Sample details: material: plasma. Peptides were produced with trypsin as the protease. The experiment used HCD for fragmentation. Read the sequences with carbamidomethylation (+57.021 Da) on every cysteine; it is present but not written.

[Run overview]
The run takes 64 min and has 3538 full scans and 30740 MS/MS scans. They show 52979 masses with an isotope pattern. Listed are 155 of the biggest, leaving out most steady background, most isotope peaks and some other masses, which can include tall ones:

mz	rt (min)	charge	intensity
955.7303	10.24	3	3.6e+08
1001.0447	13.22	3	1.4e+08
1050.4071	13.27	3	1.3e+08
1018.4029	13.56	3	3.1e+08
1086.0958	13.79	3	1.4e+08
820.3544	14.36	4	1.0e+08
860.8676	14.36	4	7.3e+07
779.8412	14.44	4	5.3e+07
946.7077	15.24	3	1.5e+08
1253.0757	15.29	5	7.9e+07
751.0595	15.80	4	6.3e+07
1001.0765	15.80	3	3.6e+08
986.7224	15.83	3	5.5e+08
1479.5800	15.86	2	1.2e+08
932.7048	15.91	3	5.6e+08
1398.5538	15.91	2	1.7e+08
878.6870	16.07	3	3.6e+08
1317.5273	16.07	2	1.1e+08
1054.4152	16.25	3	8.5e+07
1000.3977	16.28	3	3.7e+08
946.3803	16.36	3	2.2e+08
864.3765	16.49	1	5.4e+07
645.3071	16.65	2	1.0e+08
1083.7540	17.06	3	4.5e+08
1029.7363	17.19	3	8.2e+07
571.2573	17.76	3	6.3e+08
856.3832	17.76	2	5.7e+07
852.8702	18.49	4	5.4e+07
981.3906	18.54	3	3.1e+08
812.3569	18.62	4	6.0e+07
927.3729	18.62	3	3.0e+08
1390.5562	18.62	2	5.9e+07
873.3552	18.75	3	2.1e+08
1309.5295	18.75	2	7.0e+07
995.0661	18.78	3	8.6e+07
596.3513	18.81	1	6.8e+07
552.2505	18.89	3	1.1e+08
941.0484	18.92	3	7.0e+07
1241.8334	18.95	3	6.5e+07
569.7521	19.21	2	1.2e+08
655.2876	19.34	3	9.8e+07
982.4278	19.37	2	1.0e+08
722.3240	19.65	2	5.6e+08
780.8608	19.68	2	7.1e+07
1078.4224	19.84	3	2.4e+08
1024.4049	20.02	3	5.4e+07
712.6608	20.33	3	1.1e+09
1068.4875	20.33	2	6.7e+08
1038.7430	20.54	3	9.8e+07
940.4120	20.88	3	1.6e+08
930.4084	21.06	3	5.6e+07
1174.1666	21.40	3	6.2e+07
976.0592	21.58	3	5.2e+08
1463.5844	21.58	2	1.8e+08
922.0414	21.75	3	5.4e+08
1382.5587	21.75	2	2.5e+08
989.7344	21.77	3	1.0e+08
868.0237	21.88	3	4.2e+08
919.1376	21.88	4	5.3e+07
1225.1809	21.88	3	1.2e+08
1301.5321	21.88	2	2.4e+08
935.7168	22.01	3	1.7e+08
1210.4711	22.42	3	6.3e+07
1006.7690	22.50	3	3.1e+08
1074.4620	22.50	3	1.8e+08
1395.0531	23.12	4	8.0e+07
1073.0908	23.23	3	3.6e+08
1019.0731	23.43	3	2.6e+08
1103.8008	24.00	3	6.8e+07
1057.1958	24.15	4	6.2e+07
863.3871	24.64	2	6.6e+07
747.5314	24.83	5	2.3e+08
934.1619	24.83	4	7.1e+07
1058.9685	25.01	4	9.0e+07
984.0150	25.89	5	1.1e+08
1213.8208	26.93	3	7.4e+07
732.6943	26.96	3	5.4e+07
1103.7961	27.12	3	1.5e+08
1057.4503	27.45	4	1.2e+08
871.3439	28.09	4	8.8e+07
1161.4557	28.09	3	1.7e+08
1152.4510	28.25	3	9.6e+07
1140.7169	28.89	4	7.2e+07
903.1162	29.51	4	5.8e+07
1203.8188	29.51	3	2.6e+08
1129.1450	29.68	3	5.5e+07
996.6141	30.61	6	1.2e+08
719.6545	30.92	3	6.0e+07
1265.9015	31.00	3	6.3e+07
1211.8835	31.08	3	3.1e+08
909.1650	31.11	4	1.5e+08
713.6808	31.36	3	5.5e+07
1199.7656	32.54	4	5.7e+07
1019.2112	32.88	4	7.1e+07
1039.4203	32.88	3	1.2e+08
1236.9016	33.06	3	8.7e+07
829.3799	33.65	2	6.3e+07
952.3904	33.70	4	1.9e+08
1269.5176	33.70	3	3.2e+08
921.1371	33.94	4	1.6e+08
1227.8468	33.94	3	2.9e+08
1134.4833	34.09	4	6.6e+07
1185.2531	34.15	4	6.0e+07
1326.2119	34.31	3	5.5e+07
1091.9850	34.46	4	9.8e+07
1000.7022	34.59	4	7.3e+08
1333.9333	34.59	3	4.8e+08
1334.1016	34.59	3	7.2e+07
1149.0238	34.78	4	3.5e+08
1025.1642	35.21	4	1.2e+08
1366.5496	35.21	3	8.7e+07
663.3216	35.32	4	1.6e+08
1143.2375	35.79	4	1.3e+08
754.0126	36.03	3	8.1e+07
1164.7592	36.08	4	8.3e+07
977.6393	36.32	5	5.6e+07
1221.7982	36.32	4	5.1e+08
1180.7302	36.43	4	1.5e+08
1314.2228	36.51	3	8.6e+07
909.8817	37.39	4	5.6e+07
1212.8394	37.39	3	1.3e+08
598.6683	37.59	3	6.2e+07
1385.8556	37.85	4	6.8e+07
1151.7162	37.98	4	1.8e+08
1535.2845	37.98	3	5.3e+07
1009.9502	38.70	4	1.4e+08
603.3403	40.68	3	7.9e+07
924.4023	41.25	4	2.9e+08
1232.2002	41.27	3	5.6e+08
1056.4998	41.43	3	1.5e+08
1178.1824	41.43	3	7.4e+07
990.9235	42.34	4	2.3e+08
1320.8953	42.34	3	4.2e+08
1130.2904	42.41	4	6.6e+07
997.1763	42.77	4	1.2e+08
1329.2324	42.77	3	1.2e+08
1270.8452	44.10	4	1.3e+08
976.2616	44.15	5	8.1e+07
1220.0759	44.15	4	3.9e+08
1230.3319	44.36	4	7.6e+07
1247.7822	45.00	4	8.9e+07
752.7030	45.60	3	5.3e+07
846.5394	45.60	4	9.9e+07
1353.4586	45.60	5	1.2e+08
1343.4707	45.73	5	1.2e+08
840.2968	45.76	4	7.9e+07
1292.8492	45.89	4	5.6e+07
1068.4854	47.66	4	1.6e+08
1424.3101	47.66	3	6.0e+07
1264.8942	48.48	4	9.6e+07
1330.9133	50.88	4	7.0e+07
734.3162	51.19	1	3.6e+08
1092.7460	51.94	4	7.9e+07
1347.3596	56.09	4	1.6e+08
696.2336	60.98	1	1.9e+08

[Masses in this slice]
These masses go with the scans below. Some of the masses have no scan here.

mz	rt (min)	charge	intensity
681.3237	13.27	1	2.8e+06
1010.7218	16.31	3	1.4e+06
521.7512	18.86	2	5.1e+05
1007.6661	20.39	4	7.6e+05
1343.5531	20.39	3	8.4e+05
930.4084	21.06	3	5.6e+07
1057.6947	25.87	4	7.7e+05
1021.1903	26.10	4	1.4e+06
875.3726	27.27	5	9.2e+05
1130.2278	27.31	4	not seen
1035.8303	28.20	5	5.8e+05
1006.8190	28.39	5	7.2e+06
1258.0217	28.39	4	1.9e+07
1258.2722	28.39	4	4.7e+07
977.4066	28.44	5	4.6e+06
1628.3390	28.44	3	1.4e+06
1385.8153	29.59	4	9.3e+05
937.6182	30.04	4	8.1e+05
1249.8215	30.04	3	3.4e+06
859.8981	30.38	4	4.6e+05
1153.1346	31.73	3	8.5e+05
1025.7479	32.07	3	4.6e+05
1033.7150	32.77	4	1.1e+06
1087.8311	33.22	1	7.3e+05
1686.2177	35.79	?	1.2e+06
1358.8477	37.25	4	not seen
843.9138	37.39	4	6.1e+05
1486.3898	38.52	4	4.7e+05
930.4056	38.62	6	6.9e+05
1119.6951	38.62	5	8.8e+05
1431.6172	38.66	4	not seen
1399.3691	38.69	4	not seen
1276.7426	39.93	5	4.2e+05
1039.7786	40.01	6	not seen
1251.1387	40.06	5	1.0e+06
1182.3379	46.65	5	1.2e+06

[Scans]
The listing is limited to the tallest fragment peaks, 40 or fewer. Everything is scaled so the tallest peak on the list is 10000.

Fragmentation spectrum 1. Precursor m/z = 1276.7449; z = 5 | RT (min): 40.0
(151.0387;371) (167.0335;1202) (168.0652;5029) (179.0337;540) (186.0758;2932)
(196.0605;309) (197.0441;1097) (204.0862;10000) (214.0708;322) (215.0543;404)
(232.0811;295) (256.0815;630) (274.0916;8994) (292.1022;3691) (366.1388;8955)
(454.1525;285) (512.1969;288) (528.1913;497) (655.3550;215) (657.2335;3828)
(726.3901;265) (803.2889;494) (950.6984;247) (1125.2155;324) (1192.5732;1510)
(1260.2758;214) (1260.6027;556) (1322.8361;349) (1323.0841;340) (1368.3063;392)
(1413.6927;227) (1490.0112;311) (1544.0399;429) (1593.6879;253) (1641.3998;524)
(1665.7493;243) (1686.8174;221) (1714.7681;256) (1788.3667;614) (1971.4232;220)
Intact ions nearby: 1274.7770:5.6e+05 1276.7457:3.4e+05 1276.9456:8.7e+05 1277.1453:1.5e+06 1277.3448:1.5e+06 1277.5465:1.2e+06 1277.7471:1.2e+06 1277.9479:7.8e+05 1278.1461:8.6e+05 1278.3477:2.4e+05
Peptide matches: no confident match

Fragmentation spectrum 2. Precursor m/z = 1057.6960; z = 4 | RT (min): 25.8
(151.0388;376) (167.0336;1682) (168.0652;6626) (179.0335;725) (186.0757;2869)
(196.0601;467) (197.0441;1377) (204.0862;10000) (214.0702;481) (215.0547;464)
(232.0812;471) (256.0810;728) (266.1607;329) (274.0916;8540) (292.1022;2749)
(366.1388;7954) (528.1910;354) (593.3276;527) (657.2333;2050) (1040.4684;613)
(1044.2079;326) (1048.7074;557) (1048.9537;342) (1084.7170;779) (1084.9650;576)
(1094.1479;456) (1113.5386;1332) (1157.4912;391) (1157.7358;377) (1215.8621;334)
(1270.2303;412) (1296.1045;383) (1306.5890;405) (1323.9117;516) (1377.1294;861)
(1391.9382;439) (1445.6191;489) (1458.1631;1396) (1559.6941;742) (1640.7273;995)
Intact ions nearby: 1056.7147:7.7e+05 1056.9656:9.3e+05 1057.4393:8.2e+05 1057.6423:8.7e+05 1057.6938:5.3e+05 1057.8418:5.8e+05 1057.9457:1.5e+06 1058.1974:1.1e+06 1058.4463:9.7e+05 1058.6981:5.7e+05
Peptide matches: unidentified

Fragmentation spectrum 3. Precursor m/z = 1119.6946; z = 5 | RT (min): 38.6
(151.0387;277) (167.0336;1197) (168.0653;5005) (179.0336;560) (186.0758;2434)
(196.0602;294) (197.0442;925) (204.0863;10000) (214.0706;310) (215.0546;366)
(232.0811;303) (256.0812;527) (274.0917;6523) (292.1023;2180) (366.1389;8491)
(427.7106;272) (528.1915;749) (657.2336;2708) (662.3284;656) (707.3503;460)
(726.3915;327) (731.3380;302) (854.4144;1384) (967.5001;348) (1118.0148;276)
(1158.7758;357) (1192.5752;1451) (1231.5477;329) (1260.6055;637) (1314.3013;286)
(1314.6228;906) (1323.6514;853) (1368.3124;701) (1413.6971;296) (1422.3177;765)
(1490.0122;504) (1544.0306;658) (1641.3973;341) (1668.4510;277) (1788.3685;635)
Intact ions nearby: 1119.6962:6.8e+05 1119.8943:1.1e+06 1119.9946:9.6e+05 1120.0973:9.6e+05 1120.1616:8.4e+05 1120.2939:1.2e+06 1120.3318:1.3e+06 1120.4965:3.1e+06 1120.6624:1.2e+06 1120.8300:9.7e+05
Peptide matches: no peptide assigned

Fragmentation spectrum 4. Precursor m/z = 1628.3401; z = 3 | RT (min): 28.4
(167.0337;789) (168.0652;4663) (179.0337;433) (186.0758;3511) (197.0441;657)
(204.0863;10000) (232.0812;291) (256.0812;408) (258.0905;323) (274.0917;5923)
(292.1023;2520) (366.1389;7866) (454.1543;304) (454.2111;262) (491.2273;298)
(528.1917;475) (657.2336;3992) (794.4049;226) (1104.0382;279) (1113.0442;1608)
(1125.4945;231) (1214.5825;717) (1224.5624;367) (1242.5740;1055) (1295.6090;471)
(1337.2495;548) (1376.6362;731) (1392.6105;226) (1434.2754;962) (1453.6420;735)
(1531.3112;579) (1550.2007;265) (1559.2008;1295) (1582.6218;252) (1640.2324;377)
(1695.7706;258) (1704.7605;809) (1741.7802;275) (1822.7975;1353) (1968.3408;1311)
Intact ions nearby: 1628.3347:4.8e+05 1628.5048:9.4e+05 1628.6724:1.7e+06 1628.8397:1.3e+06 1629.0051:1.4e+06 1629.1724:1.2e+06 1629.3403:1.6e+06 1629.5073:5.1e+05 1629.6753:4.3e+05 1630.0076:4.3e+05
Peptide matches: no reliable match

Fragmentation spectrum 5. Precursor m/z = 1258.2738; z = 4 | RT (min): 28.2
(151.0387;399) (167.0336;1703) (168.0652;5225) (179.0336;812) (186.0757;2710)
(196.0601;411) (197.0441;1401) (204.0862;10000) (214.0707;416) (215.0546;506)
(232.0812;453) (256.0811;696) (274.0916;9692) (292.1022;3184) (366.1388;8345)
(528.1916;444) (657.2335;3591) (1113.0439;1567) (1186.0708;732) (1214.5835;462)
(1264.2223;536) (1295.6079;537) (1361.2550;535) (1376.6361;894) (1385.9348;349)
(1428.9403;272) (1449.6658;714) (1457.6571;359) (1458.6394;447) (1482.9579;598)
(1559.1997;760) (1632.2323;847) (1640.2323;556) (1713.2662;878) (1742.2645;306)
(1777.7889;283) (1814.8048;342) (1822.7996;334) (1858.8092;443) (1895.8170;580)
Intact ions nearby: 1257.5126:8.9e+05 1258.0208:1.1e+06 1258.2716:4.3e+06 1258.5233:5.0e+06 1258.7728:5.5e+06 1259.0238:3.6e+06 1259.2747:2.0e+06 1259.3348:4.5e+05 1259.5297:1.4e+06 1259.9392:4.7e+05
Peptide matches: no peptide assigned

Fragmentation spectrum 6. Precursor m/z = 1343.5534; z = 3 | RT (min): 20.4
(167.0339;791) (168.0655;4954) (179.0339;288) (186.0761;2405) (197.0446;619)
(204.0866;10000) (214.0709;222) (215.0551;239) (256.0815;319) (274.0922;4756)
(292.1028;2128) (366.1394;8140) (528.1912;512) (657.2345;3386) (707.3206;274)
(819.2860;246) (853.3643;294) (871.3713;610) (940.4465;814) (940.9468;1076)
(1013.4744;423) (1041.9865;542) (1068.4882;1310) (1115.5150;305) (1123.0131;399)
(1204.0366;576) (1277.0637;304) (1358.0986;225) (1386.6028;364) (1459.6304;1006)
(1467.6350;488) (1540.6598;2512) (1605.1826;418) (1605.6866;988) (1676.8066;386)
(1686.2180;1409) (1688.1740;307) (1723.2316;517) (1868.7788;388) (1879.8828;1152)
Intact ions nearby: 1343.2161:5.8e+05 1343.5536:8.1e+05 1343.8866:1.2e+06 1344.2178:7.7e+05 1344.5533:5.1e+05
Peptide matches: unknown

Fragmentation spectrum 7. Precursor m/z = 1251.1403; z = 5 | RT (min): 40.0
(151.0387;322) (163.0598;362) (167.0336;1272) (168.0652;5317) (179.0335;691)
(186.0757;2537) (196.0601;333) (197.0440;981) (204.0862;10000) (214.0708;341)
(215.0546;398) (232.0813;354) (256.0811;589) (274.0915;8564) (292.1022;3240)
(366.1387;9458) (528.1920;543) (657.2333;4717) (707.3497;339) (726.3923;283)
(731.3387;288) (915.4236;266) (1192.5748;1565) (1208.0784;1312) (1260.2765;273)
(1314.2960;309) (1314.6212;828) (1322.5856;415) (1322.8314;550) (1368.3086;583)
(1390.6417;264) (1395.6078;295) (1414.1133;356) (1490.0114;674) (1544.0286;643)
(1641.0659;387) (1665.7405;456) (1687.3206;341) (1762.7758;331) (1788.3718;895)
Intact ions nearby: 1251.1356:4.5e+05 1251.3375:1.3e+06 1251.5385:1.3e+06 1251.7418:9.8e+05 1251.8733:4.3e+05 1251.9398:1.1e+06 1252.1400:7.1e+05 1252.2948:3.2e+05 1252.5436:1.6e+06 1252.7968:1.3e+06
Peptide matches: unidentified

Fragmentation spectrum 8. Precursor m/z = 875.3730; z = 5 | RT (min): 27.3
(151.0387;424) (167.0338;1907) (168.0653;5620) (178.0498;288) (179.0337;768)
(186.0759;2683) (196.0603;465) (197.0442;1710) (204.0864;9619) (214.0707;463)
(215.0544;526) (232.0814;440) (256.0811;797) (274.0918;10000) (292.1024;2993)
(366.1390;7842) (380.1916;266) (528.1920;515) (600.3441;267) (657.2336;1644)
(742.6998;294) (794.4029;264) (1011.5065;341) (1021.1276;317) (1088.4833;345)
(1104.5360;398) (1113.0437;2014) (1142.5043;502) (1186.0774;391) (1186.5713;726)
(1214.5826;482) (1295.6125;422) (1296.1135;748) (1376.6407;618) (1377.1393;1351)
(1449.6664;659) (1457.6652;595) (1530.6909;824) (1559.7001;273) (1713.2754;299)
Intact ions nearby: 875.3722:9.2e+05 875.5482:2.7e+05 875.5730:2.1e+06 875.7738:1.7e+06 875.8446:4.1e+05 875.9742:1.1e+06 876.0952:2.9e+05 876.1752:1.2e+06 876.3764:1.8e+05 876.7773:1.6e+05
Peptide matches: unknown

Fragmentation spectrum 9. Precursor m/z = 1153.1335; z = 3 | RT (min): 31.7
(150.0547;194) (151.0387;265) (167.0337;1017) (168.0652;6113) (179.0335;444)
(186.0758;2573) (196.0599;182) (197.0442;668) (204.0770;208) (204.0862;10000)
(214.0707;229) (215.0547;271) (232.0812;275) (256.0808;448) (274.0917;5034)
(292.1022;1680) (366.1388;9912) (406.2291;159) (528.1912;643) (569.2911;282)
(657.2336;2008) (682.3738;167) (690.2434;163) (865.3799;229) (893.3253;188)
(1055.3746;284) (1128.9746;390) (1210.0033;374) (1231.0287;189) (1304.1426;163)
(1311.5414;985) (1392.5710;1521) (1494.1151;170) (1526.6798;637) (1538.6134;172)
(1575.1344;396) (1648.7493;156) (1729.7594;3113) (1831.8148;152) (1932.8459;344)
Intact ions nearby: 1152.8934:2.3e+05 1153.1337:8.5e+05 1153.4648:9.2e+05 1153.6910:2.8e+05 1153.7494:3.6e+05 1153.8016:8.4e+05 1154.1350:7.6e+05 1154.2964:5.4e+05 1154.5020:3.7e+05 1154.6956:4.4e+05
Peptide matches:
1. YDFNSSMLYSTAK plus an N-glycan near 1931 Da; its composition is open - 90%
Matched peaks: 168.07 -> ox HexNAc-2H2O, 186.08 -> ox HexNAc-H2O, 204.09 -> ox HexNAc, 366.14 -> ox HexHexNAc, 406.23 -> y4, 528.19 -> ox Hex2HexNAc, 569.29 -> y5, 682.37 -> y6, 865.38 -> Y1++, 1128.97 -> Y4++, 1210.00 -> Y5++, 1526.68 -> Y0, 1729.76 -> Y1, 1932.85 -> Y2

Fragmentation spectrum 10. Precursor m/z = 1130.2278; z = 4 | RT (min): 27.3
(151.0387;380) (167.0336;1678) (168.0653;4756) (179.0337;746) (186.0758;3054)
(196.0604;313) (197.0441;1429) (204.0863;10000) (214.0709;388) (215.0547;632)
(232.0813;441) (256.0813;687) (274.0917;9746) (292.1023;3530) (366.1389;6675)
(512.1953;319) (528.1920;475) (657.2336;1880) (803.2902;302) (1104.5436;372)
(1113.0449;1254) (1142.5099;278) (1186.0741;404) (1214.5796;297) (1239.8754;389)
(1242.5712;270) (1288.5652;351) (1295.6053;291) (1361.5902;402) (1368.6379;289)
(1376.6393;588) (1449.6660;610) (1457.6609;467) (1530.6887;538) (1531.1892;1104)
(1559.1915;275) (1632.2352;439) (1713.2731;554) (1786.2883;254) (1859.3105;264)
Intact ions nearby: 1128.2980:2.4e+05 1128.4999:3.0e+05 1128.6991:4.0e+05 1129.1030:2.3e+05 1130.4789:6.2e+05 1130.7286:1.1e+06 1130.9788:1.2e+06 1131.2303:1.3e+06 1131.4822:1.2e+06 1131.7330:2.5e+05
Peptide matches: unknown

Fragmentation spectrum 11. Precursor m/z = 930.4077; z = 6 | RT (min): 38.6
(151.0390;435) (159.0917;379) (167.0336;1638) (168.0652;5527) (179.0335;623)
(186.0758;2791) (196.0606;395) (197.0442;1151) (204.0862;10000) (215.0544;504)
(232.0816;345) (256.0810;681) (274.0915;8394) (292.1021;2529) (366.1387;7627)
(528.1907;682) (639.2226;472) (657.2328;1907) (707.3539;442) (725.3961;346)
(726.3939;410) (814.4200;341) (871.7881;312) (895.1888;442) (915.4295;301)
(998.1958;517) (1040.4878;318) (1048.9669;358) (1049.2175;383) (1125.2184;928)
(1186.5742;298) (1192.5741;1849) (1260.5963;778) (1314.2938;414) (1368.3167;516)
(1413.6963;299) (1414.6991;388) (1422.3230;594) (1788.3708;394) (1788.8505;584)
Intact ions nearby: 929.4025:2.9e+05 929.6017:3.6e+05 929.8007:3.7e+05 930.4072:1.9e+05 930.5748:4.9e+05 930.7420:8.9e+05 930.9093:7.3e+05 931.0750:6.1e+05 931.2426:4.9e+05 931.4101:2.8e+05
Peptide matches: no peptide assigned

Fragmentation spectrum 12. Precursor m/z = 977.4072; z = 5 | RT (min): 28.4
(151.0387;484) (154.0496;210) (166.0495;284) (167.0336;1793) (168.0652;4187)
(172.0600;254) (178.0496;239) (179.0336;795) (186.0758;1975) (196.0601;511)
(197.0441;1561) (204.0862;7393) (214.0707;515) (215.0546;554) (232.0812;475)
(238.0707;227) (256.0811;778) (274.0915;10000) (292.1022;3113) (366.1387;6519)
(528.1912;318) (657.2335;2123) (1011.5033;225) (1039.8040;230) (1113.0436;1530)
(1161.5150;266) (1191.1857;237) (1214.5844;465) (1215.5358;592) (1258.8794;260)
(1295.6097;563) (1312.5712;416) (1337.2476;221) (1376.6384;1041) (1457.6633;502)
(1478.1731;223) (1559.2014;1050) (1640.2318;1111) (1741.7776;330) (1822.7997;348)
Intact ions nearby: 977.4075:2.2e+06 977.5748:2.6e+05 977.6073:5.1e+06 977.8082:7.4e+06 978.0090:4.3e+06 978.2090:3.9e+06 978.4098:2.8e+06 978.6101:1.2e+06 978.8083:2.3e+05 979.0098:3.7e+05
Peptide matches: no peptide assigned

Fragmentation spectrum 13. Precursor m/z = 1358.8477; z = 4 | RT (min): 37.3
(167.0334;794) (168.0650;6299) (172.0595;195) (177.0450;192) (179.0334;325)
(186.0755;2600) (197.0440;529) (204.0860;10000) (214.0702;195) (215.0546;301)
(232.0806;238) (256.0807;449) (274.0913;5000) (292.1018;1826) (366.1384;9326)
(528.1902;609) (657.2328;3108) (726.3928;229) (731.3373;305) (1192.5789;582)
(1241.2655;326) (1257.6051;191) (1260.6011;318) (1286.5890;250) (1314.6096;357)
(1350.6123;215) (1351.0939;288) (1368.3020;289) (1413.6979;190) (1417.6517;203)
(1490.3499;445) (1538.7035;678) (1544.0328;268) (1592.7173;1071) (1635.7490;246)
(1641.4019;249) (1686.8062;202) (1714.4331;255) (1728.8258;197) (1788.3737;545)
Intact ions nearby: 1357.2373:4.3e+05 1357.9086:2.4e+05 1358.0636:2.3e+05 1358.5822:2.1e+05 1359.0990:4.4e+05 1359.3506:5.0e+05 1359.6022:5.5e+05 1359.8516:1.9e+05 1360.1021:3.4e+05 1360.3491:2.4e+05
Peptide matches: no peptide assigned

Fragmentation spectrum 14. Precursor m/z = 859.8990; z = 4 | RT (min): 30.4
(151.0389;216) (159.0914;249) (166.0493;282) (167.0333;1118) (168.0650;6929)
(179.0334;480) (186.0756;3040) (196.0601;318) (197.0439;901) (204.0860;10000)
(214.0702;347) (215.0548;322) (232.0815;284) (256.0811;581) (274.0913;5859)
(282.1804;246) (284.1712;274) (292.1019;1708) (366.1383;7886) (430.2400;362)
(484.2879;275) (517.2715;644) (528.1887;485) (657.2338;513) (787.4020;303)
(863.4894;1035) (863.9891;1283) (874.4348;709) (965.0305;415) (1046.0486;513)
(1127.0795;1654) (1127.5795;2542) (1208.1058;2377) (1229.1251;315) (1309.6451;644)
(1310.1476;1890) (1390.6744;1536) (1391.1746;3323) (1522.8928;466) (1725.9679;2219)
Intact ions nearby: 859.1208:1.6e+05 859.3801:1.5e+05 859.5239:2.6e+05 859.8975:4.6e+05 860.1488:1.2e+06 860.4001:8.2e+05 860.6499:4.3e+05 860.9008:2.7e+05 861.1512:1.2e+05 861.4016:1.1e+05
Peptide matches: no confident match

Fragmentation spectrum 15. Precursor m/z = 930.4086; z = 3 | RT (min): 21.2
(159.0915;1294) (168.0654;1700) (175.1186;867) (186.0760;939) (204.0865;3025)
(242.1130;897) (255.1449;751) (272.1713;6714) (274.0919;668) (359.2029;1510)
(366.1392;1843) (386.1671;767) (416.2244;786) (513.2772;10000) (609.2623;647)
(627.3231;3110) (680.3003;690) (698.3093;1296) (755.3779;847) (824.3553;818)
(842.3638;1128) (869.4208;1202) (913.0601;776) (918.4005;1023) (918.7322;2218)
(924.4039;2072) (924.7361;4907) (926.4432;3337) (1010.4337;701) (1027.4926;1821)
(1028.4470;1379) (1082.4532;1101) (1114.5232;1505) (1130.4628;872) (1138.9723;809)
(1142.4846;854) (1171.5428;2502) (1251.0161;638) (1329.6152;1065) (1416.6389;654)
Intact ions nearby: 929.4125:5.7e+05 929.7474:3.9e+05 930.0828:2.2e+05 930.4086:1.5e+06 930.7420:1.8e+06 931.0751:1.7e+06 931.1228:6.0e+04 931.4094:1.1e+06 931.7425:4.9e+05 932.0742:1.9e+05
Peptide matches:
1. PAQEEVPES[Phospho]PQTSGPEAENRCGSPR - 50%
2. PAQEEVPESPQTS[Phospho]GPEAENRCGSPR - 10%
3. PAQEEVPESPQT[Phospho]SGPEAENRCGSPR - 5%
Positional isomers that this scan does not fully resolve.
Matched peaks under the best match: 175.12 -> y1, 242.11 -> internal SGP, 255.14 -> y2-NH3, 272.17 -> y2, 359.20 -> y3, 416.22 -> y4, 1416.64 -> y13

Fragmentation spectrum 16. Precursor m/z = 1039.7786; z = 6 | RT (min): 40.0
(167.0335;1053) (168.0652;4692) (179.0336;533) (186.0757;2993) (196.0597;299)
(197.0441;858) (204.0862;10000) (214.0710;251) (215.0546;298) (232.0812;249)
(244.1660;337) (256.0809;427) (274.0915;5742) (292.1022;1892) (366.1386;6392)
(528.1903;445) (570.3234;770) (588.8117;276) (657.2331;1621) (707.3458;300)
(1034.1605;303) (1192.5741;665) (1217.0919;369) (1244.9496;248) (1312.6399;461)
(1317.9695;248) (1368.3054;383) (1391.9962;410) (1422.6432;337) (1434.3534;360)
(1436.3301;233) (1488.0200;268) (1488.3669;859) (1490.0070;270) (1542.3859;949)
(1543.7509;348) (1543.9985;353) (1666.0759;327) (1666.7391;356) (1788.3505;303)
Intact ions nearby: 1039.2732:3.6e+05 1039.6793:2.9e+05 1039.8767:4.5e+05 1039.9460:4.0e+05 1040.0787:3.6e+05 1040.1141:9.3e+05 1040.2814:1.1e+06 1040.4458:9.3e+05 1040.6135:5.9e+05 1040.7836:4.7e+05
Peptide matches: no peptide assigned

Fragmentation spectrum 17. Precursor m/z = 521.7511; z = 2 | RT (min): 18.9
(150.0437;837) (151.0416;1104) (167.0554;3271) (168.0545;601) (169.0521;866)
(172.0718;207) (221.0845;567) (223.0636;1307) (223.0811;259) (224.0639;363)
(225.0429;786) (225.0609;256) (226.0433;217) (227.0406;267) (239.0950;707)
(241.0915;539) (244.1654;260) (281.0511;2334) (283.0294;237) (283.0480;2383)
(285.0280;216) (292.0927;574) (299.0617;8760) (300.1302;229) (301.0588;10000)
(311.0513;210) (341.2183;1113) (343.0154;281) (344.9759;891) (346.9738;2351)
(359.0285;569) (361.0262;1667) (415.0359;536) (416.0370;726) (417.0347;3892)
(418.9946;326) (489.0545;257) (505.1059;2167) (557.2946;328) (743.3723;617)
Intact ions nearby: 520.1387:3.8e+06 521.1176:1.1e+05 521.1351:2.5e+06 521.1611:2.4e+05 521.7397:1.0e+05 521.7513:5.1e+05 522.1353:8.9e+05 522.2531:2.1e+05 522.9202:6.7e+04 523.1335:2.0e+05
Peptide matches:
1. NGQWSEPPK - 90%
Matched peaks: 172.07 -> b2, 244.17 -> y2, 300.13 -> b3, 341.22 -> y3, 557.29 -> y5, 743.37 -> y6

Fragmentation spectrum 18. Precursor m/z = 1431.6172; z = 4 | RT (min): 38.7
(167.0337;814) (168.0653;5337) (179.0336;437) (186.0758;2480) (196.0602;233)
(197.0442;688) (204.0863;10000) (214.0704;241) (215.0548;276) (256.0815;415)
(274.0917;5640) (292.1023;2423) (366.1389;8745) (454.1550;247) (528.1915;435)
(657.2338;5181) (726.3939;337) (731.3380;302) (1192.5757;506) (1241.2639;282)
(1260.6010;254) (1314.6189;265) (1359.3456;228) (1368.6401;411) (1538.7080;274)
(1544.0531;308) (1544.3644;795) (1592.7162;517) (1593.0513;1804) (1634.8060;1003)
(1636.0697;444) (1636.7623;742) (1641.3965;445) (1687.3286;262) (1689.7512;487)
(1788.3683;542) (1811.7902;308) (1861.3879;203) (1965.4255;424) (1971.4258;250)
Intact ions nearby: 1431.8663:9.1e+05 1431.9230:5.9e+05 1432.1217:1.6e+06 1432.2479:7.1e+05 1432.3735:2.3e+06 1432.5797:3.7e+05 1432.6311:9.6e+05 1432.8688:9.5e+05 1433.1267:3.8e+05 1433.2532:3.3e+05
Peptide matches: no confident match

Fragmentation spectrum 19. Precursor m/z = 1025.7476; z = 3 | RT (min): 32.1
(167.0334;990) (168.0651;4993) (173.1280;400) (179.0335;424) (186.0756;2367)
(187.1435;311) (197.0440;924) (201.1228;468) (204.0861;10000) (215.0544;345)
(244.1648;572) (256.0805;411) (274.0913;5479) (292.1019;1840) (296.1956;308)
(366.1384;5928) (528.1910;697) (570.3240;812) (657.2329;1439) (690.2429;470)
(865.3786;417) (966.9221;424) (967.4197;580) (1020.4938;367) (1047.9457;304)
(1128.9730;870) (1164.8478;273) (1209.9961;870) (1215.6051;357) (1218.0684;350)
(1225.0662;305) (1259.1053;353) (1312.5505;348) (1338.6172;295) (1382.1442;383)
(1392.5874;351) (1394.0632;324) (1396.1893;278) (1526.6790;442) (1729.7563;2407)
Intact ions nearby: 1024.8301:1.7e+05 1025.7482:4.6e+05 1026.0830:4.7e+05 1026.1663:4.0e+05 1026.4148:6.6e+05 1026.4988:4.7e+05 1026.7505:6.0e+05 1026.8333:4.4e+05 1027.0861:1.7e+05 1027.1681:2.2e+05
Peptide matches: no reliable match

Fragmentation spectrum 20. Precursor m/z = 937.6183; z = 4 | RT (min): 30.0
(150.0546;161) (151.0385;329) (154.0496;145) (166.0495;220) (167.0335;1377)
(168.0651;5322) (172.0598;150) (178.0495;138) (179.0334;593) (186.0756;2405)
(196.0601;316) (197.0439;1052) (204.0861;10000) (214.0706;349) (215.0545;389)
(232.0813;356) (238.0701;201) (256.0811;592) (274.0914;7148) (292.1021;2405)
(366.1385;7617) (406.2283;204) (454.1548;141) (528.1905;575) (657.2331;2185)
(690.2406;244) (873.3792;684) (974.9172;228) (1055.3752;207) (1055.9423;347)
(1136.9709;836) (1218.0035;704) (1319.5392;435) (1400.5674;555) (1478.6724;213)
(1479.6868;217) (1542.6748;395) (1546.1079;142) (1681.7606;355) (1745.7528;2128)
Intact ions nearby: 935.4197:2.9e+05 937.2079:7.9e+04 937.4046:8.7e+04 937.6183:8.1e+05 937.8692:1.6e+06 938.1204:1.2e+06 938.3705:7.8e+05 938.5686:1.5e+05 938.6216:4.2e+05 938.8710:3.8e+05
Peptide matches: unassigned

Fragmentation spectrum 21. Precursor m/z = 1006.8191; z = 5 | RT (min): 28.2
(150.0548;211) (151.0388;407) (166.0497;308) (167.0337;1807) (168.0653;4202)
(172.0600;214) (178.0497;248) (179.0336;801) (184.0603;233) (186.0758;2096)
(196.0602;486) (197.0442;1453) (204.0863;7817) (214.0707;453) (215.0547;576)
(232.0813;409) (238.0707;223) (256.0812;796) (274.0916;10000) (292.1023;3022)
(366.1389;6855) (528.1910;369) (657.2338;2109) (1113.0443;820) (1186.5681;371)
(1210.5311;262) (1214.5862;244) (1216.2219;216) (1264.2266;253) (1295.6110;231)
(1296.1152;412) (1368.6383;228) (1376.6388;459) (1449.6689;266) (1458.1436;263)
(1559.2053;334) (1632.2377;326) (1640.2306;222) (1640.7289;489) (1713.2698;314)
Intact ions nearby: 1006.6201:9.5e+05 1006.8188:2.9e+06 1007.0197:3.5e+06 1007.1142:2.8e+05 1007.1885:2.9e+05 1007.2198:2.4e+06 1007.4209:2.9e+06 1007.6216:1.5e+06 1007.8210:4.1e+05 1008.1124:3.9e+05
Peptide matches: no reliable match

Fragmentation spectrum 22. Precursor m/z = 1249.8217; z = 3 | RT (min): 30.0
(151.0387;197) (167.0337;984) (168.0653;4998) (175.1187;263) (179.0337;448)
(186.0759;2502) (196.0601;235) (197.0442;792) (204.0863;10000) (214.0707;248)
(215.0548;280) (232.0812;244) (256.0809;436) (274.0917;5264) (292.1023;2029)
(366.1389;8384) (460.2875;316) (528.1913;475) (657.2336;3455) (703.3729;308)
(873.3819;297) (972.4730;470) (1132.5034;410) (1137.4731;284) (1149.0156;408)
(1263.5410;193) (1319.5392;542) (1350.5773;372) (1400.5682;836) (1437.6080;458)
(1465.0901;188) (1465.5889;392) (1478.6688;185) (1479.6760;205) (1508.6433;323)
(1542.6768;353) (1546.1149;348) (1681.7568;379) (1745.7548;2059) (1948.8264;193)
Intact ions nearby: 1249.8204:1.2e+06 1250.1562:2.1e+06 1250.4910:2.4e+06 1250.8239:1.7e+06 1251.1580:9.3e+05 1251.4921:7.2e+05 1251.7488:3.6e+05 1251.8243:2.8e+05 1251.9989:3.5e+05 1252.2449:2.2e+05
Peptide matches: no peptide assigned

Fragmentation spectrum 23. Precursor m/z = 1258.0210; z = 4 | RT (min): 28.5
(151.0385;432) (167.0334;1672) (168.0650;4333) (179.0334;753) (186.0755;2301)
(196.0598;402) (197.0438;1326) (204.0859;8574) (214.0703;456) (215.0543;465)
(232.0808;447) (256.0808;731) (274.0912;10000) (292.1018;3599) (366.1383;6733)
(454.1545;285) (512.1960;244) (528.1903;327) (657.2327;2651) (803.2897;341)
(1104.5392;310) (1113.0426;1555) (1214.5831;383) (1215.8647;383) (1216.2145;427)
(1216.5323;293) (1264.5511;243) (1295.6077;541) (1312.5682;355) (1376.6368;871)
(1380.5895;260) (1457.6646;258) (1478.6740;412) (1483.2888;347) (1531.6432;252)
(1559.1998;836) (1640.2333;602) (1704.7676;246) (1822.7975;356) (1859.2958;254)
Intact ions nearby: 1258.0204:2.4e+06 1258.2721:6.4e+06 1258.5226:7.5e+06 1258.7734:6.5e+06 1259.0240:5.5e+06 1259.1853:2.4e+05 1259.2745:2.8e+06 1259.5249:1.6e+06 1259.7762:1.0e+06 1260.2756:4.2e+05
Peptide matches: no confident match

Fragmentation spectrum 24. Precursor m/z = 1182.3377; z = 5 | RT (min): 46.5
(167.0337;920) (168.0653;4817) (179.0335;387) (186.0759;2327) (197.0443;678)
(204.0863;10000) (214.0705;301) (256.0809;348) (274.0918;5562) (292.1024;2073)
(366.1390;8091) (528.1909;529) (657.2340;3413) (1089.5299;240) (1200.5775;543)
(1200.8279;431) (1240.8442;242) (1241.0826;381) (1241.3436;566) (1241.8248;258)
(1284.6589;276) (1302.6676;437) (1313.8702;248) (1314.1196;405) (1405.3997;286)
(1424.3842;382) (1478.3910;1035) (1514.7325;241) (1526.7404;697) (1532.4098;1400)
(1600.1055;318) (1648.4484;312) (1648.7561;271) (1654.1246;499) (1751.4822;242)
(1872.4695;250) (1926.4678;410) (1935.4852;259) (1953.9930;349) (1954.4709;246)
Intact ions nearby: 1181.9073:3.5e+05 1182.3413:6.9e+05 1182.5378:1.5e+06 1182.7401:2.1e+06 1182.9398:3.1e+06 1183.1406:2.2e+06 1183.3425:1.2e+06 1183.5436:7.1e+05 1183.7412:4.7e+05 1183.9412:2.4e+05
Peptide matches: no confident match

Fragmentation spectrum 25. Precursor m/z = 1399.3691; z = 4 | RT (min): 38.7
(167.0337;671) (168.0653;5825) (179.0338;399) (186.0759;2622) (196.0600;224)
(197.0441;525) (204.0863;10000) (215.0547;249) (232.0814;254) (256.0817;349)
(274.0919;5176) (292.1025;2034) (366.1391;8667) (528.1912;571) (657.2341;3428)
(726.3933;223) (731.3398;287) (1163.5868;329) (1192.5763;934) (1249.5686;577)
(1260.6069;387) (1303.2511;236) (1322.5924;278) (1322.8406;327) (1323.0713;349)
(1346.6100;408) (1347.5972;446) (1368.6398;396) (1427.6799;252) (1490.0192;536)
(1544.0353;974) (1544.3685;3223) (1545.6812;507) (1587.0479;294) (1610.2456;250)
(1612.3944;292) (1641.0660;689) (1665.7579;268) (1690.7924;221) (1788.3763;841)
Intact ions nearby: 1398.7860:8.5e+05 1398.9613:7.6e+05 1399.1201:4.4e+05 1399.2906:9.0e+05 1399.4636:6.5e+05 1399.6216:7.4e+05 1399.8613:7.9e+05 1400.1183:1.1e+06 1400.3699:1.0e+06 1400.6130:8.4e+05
Peptide matches: no reliable match

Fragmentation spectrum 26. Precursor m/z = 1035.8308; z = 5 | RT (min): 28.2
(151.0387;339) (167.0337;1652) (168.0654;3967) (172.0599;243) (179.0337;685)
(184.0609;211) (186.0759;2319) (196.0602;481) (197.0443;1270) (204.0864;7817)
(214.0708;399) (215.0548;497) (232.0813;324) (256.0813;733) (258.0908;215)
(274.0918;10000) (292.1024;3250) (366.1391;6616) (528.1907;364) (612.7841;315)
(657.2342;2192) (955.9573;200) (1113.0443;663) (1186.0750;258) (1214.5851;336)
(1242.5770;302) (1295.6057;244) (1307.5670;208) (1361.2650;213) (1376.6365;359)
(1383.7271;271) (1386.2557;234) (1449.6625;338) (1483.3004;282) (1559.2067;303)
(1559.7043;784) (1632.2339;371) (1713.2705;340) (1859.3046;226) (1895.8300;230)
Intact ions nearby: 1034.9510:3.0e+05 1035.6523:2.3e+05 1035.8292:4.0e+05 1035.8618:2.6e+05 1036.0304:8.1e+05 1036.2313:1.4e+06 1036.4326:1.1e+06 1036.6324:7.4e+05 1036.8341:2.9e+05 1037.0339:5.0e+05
Peptide matches: none found

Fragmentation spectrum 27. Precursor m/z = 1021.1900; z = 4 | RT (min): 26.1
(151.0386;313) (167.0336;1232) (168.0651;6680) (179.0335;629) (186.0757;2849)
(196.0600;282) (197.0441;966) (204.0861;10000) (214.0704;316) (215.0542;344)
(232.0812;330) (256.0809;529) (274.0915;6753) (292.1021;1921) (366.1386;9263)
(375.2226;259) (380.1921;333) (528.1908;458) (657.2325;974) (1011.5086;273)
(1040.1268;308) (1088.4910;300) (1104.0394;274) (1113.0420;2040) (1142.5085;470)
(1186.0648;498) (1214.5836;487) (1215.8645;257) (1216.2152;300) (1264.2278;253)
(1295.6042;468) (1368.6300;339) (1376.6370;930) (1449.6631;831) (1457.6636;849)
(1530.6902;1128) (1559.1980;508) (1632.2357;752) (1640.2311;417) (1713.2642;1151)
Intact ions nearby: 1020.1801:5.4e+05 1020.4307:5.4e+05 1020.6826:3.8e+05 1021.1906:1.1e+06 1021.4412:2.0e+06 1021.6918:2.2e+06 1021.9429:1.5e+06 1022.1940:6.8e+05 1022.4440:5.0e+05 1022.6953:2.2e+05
Peptide matches: no peptide assigned

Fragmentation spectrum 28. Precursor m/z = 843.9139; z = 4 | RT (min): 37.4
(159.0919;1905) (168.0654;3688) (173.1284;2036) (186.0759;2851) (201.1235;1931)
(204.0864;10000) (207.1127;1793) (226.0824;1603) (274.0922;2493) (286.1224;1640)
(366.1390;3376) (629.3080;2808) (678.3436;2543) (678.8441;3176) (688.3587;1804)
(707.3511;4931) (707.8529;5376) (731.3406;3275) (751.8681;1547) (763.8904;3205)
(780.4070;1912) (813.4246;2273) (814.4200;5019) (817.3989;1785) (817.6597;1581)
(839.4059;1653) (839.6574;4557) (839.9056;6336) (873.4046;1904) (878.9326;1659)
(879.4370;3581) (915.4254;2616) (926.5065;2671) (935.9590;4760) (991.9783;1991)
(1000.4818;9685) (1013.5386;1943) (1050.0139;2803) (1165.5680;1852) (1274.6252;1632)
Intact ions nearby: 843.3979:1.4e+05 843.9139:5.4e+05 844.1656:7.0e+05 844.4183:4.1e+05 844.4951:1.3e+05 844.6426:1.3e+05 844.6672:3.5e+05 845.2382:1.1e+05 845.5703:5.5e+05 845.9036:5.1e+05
Peptide matches:
1. FSLLGHASISCTVENETIGVWRPSPPTCEK - 90%
Matched peaks: 159.09 -> imm(W), 173.13 -> internal SL-CO, 201.12 -> internal SL, 207.11 -> a2, 629.31 -> y10++, 678.34 -> b13-H2O++, 678.84 -> y11++, 707.35 -> y12++, 707.85 -> y12++ iso1, 731.34 -> y6, 751.87 -> b14++, 763.89 -> y13++, 813.42 -> b8, 814.42 -> y14++, 839.41 -> precursor-H2O++++, 839.66 -> precursor-NH3++++, 839.91 -> precursor-NH3++++ iso1, 873.40 -> b16++, 878.93 -> y15++, 915.43 -> y8, 926.51 -> b9, 935.96 -> y16++, 991.98 -> y17-NH3++, 1000.48 -> y17++, 1013.54 -> b10, 1050.01 -> y18++, 1274.63 -> b12

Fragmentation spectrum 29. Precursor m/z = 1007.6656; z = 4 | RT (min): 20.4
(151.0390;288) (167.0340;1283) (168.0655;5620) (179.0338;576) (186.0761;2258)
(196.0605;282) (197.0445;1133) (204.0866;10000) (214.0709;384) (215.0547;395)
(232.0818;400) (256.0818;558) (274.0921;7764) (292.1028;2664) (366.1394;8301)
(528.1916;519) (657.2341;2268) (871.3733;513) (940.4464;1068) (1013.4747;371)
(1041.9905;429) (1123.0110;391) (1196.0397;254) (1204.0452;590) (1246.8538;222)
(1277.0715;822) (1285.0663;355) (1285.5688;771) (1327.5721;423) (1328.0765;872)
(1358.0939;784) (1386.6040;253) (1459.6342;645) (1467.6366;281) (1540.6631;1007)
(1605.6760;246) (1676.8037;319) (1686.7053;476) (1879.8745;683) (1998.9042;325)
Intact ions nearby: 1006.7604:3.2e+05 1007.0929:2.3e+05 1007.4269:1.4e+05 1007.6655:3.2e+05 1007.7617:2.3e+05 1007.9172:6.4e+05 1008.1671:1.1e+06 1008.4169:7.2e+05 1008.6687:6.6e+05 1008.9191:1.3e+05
Peptide matches: unassigned

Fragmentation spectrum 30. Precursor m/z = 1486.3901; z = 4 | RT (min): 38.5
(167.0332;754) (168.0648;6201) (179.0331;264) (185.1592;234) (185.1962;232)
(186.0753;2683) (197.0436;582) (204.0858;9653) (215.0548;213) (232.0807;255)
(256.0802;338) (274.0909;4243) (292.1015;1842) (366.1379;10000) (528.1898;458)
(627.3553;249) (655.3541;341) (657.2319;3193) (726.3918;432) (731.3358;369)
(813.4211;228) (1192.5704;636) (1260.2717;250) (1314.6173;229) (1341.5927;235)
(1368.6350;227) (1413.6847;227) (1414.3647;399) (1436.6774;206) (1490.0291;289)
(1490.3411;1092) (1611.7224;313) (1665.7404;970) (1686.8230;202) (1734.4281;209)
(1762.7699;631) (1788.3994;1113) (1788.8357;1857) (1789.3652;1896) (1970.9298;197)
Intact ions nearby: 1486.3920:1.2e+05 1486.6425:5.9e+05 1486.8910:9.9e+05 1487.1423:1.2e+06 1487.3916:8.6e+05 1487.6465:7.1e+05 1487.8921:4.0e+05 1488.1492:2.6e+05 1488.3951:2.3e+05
Peptide matches: no reliable match

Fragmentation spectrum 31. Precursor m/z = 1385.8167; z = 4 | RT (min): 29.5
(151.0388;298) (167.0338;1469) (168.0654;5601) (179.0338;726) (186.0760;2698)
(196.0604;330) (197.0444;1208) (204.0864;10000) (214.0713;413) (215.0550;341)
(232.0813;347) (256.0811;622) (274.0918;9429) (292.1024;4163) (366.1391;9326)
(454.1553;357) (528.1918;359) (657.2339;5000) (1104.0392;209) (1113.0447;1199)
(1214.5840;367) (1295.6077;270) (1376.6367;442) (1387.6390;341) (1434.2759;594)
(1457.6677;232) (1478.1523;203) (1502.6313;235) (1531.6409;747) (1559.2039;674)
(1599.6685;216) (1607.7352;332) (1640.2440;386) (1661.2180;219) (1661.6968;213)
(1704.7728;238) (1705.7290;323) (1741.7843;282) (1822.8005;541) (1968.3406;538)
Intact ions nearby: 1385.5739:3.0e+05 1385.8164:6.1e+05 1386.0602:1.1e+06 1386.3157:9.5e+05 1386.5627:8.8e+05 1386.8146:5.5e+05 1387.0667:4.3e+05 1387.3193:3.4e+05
Peptide matches: no peptide assigned

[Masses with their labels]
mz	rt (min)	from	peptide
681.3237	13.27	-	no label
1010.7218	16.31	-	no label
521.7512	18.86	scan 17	NGQWSEPPK
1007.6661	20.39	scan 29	no label
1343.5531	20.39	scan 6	no label
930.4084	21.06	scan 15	PAQEEVPES[Phospho]PQTSGPEAENRCGSPR (uncertain)
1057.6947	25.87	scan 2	no label
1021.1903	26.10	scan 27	no label
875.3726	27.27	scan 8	no label
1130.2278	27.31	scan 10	no label
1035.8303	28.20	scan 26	no label
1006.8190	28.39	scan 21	no label
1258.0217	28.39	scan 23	no label
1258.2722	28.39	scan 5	no label
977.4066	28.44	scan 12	no label
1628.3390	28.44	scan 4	no label
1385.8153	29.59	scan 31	no label
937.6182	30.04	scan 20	no label
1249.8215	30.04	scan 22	no label
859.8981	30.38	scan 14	no label
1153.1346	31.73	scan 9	YDFNSSMLYSTAK, glycosylated (about 1931 Da of glycan, composition uncertain)
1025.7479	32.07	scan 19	no label
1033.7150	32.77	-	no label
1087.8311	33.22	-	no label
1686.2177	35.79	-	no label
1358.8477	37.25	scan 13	no label
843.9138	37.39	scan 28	FSLLGHASISCTVENETIGVWRPSPPTCEK
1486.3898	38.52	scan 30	no label
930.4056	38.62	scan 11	no label
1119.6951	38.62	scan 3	no label
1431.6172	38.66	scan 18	no label
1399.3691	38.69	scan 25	no label
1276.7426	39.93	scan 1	no label
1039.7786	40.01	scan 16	no label
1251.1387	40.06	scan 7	no label
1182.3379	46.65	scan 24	no label